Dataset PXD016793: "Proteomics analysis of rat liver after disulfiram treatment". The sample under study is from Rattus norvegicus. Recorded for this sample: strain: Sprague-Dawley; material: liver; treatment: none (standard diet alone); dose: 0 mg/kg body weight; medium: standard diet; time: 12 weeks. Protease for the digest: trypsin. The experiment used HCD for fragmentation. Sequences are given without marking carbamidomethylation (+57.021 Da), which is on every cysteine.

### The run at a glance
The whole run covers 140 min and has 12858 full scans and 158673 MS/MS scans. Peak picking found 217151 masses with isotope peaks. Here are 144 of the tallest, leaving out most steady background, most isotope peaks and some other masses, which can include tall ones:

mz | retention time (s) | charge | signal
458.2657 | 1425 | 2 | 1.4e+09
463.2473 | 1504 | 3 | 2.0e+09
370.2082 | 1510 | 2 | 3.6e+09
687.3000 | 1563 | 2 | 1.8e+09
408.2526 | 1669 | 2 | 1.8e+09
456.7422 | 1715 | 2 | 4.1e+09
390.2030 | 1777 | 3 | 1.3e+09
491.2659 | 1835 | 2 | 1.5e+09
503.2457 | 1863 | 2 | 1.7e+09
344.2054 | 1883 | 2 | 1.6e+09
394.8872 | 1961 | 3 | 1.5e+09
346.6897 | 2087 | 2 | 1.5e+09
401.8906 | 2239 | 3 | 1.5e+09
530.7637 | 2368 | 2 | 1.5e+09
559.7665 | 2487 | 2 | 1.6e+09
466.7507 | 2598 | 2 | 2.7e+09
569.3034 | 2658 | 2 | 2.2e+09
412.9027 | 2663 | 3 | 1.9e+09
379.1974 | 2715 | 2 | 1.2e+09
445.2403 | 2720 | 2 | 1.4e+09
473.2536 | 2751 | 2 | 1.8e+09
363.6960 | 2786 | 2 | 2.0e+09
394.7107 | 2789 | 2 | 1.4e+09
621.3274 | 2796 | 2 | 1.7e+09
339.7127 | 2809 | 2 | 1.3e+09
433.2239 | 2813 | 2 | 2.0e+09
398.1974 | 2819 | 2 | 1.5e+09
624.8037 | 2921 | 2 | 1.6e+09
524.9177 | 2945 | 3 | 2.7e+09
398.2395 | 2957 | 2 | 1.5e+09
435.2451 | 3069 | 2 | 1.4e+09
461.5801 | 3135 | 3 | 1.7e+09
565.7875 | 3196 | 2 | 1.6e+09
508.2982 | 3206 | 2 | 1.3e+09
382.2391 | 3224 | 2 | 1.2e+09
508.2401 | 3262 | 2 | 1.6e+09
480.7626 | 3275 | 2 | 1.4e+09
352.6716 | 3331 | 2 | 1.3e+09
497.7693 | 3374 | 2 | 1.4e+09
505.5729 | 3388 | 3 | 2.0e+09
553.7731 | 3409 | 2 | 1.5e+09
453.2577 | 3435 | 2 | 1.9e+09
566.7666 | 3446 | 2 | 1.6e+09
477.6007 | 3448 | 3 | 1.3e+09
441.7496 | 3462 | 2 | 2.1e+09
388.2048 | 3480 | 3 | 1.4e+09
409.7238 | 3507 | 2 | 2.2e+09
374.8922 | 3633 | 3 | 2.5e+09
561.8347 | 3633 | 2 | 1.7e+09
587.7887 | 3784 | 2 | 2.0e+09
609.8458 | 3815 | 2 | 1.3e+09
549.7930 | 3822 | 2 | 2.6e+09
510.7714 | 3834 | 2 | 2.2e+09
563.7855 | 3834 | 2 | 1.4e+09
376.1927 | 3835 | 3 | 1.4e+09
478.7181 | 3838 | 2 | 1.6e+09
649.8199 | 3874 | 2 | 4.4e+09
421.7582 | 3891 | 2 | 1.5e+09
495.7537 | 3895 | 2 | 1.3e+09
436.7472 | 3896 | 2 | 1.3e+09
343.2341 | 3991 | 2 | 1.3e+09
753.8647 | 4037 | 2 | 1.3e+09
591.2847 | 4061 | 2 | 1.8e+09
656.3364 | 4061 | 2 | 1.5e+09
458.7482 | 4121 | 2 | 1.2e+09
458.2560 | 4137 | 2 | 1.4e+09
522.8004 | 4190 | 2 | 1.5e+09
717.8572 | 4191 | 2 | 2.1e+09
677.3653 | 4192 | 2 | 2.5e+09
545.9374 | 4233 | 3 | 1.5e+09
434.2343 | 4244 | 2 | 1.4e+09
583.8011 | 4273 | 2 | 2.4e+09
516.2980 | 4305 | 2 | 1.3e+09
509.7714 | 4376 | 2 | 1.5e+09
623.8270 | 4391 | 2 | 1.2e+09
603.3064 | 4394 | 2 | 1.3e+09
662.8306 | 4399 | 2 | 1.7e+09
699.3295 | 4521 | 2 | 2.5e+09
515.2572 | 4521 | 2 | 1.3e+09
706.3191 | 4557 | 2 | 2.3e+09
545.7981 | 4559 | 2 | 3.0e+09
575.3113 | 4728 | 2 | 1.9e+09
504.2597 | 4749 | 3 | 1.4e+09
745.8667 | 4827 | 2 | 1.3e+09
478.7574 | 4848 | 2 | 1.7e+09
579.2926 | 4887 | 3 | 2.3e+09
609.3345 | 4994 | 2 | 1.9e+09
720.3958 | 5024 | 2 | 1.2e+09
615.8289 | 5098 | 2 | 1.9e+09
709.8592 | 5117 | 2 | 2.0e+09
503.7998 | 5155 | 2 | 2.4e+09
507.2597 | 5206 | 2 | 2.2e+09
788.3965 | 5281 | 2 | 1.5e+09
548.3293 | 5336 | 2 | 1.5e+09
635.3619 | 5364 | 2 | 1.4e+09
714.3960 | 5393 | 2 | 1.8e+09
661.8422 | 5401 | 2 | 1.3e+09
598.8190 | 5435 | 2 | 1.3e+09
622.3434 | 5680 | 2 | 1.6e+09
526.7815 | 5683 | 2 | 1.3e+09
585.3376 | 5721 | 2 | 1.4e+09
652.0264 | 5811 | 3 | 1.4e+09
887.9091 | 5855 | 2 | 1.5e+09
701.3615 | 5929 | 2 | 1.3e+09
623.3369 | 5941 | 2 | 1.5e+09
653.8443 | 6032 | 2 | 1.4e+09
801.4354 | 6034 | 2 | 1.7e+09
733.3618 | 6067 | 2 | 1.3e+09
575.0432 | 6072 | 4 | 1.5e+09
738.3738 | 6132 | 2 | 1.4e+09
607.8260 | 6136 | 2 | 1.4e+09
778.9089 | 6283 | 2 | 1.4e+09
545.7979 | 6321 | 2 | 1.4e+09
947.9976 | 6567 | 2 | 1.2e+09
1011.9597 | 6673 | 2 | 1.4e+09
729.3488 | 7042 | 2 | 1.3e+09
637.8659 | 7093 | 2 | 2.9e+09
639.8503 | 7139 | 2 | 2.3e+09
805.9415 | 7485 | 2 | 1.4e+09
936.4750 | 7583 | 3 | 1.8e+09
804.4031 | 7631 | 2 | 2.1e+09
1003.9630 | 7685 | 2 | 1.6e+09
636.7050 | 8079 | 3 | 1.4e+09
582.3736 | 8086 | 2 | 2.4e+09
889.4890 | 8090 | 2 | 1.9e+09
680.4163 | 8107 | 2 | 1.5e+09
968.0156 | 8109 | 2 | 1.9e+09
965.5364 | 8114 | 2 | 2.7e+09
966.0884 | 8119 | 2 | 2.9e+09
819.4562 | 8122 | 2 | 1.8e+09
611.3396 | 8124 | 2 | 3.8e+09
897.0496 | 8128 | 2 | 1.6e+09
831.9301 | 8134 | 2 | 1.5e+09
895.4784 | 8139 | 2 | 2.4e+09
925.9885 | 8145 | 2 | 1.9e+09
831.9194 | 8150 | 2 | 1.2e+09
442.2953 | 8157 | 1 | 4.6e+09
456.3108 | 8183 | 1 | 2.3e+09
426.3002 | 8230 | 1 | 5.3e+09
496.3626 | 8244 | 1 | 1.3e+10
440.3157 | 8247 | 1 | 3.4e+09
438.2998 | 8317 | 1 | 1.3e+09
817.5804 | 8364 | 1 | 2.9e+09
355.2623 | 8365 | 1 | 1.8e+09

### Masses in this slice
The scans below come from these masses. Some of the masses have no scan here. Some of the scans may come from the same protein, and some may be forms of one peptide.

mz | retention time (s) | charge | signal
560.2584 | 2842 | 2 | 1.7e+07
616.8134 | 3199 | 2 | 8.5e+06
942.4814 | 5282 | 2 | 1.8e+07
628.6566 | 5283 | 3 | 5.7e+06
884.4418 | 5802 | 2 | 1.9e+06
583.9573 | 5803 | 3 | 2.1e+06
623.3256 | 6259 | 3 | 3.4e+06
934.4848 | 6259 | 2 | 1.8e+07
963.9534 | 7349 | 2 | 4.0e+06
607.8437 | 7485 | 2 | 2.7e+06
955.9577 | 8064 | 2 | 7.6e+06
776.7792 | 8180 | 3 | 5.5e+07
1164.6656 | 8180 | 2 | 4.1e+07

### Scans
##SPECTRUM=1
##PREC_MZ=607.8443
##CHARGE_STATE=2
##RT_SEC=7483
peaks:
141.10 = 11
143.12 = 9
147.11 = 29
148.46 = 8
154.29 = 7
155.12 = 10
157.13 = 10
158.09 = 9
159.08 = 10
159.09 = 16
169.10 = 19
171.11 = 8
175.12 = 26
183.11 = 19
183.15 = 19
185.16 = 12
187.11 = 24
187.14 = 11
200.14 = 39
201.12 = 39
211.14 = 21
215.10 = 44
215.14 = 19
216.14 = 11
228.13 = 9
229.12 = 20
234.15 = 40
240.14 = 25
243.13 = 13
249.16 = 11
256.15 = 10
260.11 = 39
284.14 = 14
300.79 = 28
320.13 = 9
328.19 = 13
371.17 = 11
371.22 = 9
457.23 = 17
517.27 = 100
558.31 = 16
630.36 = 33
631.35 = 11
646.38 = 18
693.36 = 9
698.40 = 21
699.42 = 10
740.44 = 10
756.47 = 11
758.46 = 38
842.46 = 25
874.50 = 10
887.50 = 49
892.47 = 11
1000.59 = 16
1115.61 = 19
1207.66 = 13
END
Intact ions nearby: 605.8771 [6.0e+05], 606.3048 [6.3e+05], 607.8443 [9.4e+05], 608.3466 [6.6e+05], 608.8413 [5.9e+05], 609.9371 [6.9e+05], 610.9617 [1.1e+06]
Suggested sequence: unassigned

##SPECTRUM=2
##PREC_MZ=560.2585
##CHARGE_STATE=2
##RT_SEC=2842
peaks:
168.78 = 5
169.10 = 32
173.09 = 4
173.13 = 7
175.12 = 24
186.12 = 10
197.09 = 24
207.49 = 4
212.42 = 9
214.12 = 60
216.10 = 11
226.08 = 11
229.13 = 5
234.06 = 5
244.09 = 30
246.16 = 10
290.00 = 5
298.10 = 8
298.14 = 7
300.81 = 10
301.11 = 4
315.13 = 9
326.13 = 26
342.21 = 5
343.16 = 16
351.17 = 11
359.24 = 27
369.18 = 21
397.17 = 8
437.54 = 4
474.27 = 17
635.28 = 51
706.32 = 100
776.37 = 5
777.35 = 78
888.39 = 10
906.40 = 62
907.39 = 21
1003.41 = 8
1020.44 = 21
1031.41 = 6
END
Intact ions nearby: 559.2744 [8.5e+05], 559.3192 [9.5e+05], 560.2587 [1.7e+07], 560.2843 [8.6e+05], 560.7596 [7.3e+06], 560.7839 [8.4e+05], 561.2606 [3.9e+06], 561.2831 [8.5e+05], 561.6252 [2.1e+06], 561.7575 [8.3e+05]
Suggested sequence: VNEACEELR - almost certain
From: a variant or close relative of ADP-ribosylation factor 1 (Arf1, P84079)
Labelled peaks: [(175.12, "y1"), (186.12, "a2"), (197.09, "b2-NH3"), (214.12, "b2"), (216.10, "internal NE-CO"), (226.08, "internal NE-H2O"), (244.09, "internal NE"), (315.13, "internal NEA"), (326.13, "b3-NH3"), (343.16, "b3"), (397.17, "b4-NH3"), (706.32, "y5"), (777.35, "y6"), (888.39, "y7-H2O"), (906.40, "y7"), (1003.41, "y8-NH3"), (1020.44, "y8")]

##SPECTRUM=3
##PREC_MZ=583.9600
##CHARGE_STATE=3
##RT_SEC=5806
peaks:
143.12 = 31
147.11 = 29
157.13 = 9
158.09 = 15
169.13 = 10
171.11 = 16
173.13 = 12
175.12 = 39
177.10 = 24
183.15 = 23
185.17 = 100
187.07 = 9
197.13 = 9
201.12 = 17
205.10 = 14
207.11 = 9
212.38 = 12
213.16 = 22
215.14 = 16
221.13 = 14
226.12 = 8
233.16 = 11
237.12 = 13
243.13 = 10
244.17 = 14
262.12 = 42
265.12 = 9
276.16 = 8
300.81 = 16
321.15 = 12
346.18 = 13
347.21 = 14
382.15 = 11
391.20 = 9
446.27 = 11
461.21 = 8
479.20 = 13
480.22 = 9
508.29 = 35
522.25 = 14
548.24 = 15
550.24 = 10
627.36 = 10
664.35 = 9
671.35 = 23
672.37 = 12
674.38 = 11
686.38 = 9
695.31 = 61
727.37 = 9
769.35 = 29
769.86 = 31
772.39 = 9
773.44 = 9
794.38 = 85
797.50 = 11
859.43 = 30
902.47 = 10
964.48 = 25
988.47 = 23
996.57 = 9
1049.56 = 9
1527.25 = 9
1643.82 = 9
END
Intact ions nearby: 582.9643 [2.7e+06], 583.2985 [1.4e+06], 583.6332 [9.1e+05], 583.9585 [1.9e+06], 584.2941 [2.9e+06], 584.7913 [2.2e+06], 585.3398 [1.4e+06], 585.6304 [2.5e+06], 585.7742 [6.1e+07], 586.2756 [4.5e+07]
Suggested sequence: LVPFD[Dehydrated]HAESTYGLYR - highly likely
From: 6-phosphogluconolactonase (Pgls, P85971)
Labelled peaks: [(158.09, "y1-NH3"), (175.12, "y1"), (185.17, "a2"), (213.16, "b2"), (321.15, "y2-NH3"), (346.18, "b6++"), (382.15, "internal FD[Dehydrated]H"), (508.29, "y4"), (550.24, "internal PFD[Dehydrated]HA"), (671.35, "y5"), (769.35, "y13++"), (769.86, "y13++ isotope"), (772.39, "y6"), (859.43, "y7"), (988.47, "y8")]

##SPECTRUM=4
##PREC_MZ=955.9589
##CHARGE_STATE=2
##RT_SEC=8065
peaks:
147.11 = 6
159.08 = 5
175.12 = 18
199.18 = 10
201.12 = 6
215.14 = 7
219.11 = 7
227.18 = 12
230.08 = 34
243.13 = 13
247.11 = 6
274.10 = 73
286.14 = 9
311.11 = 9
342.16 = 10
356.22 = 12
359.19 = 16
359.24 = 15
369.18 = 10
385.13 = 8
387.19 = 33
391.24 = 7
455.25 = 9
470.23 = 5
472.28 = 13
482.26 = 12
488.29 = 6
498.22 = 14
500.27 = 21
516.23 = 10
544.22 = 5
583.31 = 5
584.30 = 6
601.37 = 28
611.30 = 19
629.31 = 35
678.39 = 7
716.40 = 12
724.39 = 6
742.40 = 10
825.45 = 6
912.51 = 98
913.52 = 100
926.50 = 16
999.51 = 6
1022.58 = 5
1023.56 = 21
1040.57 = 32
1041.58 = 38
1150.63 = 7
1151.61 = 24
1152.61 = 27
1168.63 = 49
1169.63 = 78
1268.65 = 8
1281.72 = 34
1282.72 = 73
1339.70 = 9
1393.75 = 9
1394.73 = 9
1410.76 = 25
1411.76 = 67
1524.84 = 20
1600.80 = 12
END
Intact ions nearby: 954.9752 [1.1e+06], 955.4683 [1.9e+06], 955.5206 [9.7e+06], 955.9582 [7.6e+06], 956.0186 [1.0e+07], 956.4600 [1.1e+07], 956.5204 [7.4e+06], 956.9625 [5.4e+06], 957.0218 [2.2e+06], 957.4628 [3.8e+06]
Suggested sequence: YM[Oxidation]GGFADNITFTSVMLK - highly likely
From: NADH dehydrogenase [ubiquinone] 1 beta subcomplex subunit 3 (Ndufb3, A0A8I5Y9A4)
Labelled peaks: [(147.11, "y1"), (247.11, "b2-CH4SO"), (311.11, "b2"), (391.24, "y3"), (678.39, "y6"), (825.45, "y7"), (926.50, "y8"), (1022.58, "y9-NH3"), (1268.65, "y11"), (1339.70, "y12"), (1600.80, "y15")]
Likely co-fragmented peptide: TGDLLEIQQPVDLEALR (2+, m/z 955.52): b2 159.08, y1 175.12, b3 274.10, y3 359.24, b4 387.19, b5 500.27, b6 629.31, y6 716.40, b7 742.40, y8 912.51, y9 1040.57, y10 1168.63, y11 1281.72, y12 1410.76

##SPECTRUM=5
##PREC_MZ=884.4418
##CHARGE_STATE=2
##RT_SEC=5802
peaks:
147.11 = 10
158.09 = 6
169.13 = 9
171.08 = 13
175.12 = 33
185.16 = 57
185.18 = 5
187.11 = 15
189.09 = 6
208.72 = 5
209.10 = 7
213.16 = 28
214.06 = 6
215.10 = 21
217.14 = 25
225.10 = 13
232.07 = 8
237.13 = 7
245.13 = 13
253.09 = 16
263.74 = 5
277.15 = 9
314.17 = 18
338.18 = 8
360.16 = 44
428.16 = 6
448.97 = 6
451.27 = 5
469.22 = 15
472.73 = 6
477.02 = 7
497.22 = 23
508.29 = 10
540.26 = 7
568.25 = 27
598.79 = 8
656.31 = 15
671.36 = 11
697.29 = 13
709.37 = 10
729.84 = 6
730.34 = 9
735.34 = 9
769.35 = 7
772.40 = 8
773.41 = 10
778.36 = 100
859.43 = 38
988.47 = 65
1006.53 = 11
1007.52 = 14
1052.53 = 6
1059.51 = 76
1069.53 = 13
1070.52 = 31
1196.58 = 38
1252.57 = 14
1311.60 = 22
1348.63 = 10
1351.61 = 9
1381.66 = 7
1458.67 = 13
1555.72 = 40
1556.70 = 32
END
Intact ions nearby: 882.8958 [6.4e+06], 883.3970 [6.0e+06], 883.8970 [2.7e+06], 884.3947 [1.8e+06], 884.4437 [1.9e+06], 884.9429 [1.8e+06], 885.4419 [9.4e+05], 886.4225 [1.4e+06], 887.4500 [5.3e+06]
Relative to scan 3, this peptide measures about 18.01 Da heavier. The peaks in common include scan 3's b2, y1, y4, y5, y6, y7 and y8. Shifted by that mass, divided by the ion's charge: scan 3's y13++ to 778.36.
Suggested sequence: LVPFDHAESTYGLYR - almost certain
From: 6-phosphogluconolactonase (Pgls, P85971)
Labelled peaks: [(158.09, "y1-NH3"), (171.08, "internal ST-H2O"), (175.12, "y1"), (185.16, "a2"), (189.09, "internal ST"), (209.10, "internal HA"), (213.16, "b2"), (217.14, "internal PF-CO"), (225.10, "internal DH-CO"), (245.13, "internal PF"), (253.09, "internal DH"), (338.18, "y2"), (360.16, "internal PFD"), (451.27, "y3"), (497.22, "internal PFDH"), (508.29, "y4"), (540.26, "b10-H2O++"), (568.25, "internal PFDHA"), (598.79, "y10++"), (656.31, "y11++"), (671.36, "y5"), (697.29, "internal PFDHAE"), (709.37, "b6"), (729.84, "y12++"), (730.34, "y12++ isotope"), (769.35, "y13-H2O++"), (772.40, "y6"), (778.36, "y13++"), (859.43, "y7"), (988.47, "y8"), (1059.51, "y9"), (1196.58, "y10"), (1311.60, "y11"), (1458.67, "y12"), (1555.72, "y13")]

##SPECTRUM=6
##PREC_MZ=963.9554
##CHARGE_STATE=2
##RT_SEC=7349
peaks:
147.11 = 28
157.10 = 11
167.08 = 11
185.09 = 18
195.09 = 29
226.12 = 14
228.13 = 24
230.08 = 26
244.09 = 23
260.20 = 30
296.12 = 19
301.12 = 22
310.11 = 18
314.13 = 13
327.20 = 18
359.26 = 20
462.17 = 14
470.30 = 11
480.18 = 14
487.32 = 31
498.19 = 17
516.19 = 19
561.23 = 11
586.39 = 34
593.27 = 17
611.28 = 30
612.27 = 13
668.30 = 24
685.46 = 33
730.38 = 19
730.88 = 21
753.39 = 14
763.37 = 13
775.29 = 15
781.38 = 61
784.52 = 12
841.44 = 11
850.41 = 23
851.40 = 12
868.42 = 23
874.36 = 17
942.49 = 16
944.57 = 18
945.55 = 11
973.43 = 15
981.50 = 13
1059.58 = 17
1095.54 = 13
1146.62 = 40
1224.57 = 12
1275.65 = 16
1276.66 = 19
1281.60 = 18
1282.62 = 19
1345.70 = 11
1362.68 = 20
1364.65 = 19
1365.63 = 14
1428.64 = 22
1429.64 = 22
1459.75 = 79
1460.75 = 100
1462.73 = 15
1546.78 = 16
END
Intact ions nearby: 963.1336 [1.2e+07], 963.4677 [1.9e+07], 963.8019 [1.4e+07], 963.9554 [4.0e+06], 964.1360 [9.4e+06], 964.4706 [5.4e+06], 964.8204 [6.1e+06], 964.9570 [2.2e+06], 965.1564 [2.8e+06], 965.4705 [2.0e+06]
Compared with scan 4, the neutral mass is about 15.99 Da heavier. Shared peaks include scan 4's y1. Moved by the same mass: scan 4's y7 to 841.44, y8 to 942.49.
Suggested sequence: YM[Oxidation]GGFADNITFTSVM[Oxidation]LK - highly likely
From: NADH dehydrogenase [ubiquinone] 1 beta subcomplex subunit 3 (Ndufb3, A0A8I5Y9A4)
Labelled peaks: [(147.11, "y1"), (260.20, "y2"), (841.44, "y7"), (942.49, "y8")]

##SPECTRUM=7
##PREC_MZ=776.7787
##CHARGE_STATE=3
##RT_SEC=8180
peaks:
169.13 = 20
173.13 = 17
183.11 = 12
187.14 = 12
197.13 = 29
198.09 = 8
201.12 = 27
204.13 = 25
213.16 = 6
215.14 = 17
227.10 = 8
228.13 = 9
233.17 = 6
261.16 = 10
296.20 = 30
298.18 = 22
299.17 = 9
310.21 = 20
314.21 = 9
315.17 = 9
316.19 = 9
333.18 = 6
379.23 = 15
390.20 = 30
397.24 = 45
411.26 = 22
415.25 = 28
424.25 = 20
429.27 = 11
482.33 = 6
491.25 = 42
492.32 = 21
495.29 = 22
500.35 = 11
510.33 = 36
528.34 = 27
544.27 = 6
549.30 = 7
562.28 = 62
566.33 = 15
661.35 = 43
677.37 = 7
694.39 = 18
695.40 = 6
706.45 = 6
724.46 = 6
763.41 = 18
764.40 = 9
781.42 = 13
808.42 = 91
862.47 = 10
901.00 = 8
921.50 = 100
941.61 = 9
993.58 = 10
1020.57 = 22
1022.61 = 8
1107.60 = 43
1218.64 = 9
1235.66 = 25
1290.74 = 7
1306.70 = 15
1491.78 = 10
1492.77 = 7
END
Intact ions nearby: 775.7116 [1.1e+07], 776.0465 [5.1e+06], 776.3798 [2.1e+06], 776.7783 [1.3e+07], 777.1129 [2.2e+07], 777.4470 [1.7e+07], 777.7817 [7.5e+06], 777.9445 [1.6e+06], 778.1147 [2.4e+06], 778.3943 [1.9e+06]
Suggested sequence: VTLTLPVLNAAQSVIFVATGEGK - almost certain
From: 6-phosphogluconolactonase (Pgls, P85971)
Labelled peaks: [(169.13, "internal PV-CO"), (173.13, "a2"), (183.11, "b2-H2O"), (187.14, "internal TL-CO"), (197.13, "internal PV"), (201.12, "b2"), (204.13, "y2"), (213.16, "internal VL"), (215.14, "internal TL"), (228.13, "internal LN"), (233.17, "internal IF-CO"), (261.16, "internal IF"), (296.20, "b3-H2O"), (298.18, "internal TLT-H2O"), (299.17, "internal LNA"), (310.21, "internal LPV"), (314.21, "b3"), (315.17, "y3-H2O"), (316.19, "internal TLT"), (333.18, "y3"), (390.20, "y4"), (397.24, "b4-H2O"), (411.26, "internal TLPV"), (415.25, "b4"), (424.25, "internal PVLN"), (429.27, "internal TLTL"), (491.25, "y5"), (495.29, "internal PVLNA"), (500.35, "a5"), (510.33, "b5-H2O"), (528.34, "b5"), (544.27, "y6-H2O"), (562.28, "y6"), (566.33, "internal PVLNAA"), (661.35, "y7"), (706.45, "b7-H2O"), (724.46, "b7"), (808.42, "y8"), (901.00, "y18++"), (921.50, "y9"), (1020.57, "y10"), (1107.60, "y11"), (1218.64, "y12-NH3"), (1235.66, "y12"), (1290.74, "b13-H2O"), (1306.70, "y13"), (1491.78, "y15")]

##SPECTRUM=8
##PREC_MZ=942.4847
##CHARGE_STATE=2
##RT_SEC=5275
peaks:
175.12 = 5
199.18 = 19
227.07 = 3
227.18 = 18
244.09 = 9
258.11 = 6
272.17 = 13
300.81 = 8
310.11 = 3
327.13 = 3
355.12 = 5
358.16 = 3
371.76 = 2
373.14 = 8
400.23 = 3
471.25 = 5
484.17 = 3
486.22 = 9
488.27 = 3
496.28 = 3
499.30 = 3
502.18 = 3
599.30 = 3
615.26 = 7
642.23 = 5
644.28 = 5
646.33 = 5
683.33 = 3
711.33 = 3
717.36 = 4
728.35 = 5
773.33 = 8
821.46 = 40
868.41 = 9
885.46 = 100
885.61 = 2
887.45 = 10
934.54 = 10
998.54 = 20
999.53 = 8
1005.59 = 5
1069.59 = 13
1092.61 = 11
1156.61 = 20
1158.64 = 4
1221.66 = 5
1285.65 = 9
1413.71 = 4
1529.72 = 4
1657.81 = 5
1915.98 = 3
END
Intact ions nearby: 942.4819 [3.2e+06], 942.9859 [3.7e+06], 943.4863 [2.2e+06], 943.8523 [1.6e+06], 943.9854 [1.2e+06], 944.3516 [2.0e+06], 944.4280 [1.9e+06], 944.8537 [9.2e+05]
Suggested sequence: ILEDQESALPAAM[Oxidation]VQPR - almost certain
From: 6-phosphogluconolactonase (Pgls, P85971)
Labelled peaks: [(175.12, "y1"), (199.18, "a2"), (227.18, "b2"), (244.09, "internal DQ"), (258.11, "internal QE"), (272.17, "y2"), (355.12, "internal EDQ-H2O"), (358.16, "internal LED"), (373.14, "internal EDQ"), (400.23, "y3"), (471.25, "b4"), (499.30, "y4"), (502.18, "internal EDQE"), (599.30, "b5"), (646.33, "y5"), (711.33, "b6-NH3"), (717.36, "y6"), (728.35, "b6"), (821.46, "y8-CH4SO"), (868.41, "b8-H2O"), (885.46, "y8"), (934.54, "y9-CH4SO"), (998.54, "y9"), (1005.59, "y10-CH4SO"), (1069.59, "y10"), (1092.61, "y11-CH4SO"), (1156.61, "y11"), (1221.66, "y12-CH4SO"), (1285.65, "y12"), (1413.71, "y13")]

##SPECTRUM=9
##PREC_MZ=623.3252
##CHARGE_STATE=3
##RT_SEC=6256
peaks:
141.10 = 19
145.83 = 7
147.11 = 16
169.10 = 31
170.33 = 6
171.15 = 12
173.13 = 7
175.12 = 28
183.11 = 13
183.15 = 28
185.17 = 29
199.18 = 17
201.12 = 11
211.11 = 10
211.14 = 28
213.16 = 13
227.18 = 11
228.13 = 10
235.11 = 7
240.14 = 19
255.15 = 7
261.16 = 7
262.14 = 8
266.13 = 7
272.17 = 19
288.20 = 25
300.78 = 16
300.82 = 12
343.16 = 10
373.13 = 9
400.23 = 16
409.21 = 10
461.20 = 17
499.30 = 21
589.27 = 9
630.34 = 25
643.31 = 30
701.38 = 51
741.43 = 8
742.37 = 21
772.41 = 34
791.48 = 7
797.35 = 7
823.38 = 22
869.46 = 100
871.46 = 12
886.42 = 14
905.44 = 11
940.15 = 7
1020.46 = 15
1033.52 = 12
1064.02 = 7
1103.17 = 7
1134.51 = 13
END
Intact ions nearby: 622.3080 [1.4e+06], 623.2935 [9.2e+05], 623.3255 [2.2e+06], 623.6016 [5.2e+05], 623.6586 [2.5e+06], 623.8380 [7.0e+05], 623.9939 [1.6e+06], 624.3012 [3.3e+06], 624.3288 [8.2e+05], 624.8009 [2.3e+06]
Against scan 8, the neutral mass is about 16.00 Da lighter. Recurring here: that scan's b2, y1, y2, y3 and y4. Shifted by that mass: that scan's y5 to 630.34, y6 to 701.38, y8 to 869.46.
Suggested sequence: ILEDQESALPAAMVQPR - almost certain
From: 6-phosphogluconolactonase (Pgls, P85971)
Labelled peaks: [(175.12, "y1"), (199.18, "a2"), (227.18, "b2"), (240.14, "internal PAA"), (255.15, "y2-NH3"), (272.17, "y2"), (373.13, "internal EDQ"), (400.23, "y3"), (499.30, "y4"), (630.34, "y5"), (701.38, "y6"), (772.41, "y7"), (869.46, "y8"), (886.42, "b8")]

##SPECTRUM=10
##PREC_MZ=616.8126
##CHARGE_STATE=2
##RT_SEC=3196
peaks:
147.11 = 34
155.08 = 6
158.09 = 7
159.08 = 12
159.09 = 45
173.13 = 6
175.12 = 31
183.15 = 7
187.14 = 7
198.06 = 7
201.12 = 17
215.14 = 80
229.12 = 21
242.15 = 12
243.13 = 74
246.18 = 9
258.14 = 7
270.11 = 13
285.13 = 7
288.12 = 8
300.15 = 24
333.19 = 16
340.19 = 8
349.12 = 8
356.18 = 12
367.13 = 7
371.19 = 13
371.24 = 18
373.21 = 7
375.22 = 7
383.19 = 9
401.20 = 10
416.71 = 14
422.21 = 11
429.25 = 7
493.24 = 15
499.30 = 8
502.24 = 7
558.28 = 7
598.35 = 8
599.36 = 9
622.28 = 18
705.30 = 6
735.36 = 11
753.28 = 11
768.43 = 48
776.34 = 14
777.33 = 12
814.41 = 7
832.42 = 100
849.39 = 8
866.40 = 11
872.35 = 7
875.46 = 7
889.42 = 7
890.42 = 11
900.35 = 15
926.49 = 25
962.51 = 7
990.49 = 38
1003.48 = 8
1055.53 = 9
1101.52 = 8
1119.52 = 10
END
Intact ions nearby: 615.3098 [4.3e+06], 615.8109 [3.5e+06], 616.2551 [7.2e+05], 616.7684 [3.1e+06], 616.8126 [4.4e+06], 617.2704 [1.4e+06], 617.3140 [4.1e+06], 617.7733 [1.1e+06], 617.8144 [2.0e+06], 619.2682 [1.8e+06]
Suggested sequence: IEGTPLEAM[Oxidation]QK - almost certain
From: NADH dehydrogenase [ubiquinone] 1 beta subcomplex subunit 3 (Ndufb3, A0A8I5Y9A4)
Labelled peaks: [(147.11, "y1"), (159.08, "internal GT"), (215.14, "a2"), (243.13, "b2"), (258.14, "y2-NH3"), (270.11, "internal EGT-H2O"), (288.12, "internal EGT"), (300.15, "b3"), (340.19, "internal PLE"), (373.21, "a4"), (383.19, "b4-H2O"), (401.20, "b4"), (416.71, "y7++"), (422.21, "y3"), (429.25, "y4-CH4SO"), (493.24, "y4"), (622.28, "y5"), (735.36, "y6"), (768.43, "y7-CH4SO"), (814.41, "y7-H2O"), (832.42, "y7"), (926.49, "y9-CH4SO"), (990.49, "y9"), (1055.53, "y10-CH4SO"), (1101.52, "y10-H2O")]

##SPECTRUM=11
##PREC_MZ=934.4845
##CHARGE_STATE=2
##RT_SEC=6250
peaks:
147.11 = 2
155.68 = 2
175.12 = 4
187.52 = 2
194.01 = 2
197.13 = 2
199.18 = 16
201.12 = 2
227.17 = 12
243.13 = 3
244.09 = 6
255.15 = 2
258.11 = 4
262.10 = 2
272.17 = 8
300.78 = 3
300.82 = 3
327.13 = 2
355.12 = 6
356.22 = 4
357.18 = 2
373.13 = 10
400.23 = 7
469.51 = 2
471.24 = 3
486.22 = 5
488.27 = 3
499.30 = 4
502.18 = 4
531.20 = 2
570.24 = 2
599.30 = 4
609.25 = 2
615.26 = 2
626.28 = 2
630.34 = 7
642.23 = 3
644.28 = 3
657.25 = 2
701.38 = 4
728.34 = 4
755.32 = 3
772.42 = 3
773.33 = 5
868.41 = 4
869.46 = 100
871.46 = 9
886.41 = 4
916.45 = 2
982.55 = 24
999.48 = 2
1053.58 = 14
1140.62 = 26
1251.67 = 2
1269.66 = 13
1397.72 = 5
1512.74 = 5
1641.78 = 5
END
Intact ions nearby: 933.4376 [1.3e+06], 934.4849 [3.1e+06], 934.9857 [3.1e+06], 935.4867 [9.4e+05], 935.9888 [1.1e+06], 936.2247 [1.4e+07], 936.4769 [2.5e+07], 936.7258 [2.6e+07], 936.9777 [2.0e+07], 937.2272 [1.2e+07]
Same neutral mass as scan 9, at another charge and at about the same time. Recurring here: that scan's y1, y2, y3, y4, y5, y6, y7 and y8.
Suggested sequence: ILEDQESALPAAMVQPR - almost certain
From: 6-phosphogluconolactonase (Pgls, P85971)
Labelled peaks: [(175.12, "y1"), (199.18, "a2"), (227.17, "b2"), (243.13, "internal LE"), (244.09, "internal DQ"), (255.15, "y2-NH3"), (258.11, "internal QE"), (272.17, "y2"), (355.12, "internal EDQ-H2O"), (356.22, "b3"), (373.13, "internal EDQ"), (400.23, "y3"), (471.24, "b4"), (486.22, "internal LEDQ"), (499.30, "y4"), (502.18, "internal EDQE"), (599.30, "b5"), (630.34, "y5"), (701.38, "y6"), (728.34, "b6"), (772.42, "y7"), (868.41, "b8-H2O"), (869.46, "y8"), (886.41, "b8"), (982.55, "y9"), (1053.58, "y10"), (1140.62, "y11"), (1269.66, "y12"), (1397.72, "y13"), (1512.74, "y14"), (1641.78, "y15")]

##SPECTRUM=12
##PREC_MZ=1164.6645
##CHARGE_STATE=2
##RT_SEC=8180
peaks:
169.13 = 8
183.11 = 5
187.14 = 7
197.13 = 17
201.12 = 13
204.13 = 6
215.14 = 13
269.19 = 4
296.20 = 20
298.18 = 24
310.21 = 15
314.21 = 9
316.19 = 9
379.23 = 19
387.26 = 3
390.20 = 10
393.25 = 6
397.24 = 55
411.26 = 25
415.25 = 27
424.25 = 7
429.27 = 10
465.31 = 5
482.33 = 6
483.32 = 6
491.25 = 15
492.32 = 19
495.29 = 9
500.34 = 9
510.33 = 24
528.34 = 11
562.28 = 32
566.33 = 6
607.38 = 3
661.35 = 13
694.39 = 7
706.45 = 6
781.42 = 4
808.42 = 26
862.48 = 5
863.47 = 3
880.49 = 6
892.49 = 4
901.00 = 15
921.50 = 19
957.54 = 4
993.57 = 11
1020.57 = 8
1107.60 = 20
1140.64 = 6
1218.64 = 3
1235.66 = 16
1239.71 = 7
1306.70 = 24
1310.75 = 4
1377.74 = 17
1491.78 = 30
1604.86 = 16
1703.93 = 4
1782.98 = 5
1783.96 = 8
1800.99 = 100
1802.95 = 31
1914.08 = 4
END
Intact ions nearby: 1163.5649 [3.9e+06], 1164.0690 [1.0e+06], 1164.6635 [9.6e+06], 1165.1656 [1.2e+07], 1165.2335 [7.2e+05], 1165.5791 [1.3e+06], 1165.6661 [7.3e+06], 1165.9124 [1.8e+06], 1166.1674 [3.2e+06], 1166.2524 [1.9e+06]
Same neutral mass as scan 7, in a different charge state and at about the same time. Shared peaks include that scan's y8, y9, y10, y11, y12, y13, y15 and y18++.
Suggested sequence: VTLTLPVLNAAQSVIFVATGEGK - almost certain
From: 6-phosphogluconolactonase (Pgls, P85971)
Labelled peaks: [(169.13, "internal PV-CO"), (183.11, "b2-H2O"), (187.14, "internal TL-CO"), (197.13, "internal PV"), (201.12, "b2"), (204.13, "y2"), (215.14, "internal TL"), (296.20, "b3-H2O"), (298.18, "internal TLT-H2O"), (310.21, "internal LPV"), (314.21, "b3"), (316.19, "internal TLT"), (387.26, "a4"), (390.20, "y4"), (397.24, "b4-H2O"), (411.26, "internal TLPV"), (415.25, "b4"), (424.25, "internal PVLN"), (429.27, "internal TLTL"), (491.25, "y5"), (495.29, "internal PVLNA"), (500.34, "a5"), (510.33, "b5-H2O"), (528.34, "b5"), (562.28, "y6"), (566.33, "internal PVLNAA"), (607.38, "b6-H2O"), (661.35, "y7"), (706.45, "b7-H2O"), (808.42, "y8"), (892.49, "y18-NH3++"), (901.00, "y18++"), (921.50, "y9"), (957.54, "y19++"), (1020.57, "y10"), (1107.60, "y11"), (1218.64, "y12-NH3"), (1235.66, "y12"), (1306.70, "y13"), (1377.74, "y14"), (1491.78, "y15"), (1604.86, "y16"), (1703.93, "y17"), (1782.98, "y18-H2O"), (1783.96, "y18-NH3"), (1800.99, "y18"), (1914.08, "y19")]

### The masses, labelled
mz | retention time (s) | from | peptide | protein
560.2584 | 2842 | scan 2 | VNEACEELR | a variant or close relative of Arf1
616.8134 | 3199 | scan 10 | IEGTPLEAM[Oxidation]QK | Ndufb3
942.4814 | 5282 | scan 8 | ILEDQESALPAAM[Oxidation]VQPR | Pgls
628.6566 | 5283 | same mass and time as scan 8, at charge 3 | ILEDQESALPAAM[Oxidation]VQPR | Pgls
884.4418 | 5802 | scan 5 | LVPFDHAESTYGLYR | Pgls
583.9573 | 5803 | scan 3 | LVPFD[Dehydrated]HAESTYGLYR | Pgls
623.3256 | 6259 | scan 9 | ILEDQESALPAAMVQPR | Pgls
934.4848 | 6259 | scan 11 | ILEDQESALPAAMVQPR | Pgls
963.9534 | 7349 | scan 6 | YM[Oxidation]GGFADNITFTSVM[Oxidation]LK | Ndufb3
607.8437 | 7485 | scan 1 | unknown | -
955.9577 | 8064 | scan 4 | YM[Oxidation]GGFADNITFTSVMLK | Ndufb3
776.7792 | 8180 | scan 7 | VTLTLPVLNAAQSVIFVATGEGK | Pgls
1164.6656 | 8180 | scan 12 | VTLTLPVLNAAQSVIFVATGEGK | Pgls

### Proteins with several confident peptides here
- Scans 3, 5, 7, 8, 9, 11 and 12: 3 peptides of 6-phosphogluconolactonase (Pgls, P85971). These scans cover residues 82-96, 186-208 and 215-231 of its 257 residues.
- Scans 4, 6 and 10: 2 peptides of NADH dehydrogenase [ubiquinone] 1 beta subcomplex subunit 3 (Ndufb3, A0A8I5Y9A4). These scans cover residues 34-44 and 63-79 of its 107 residues.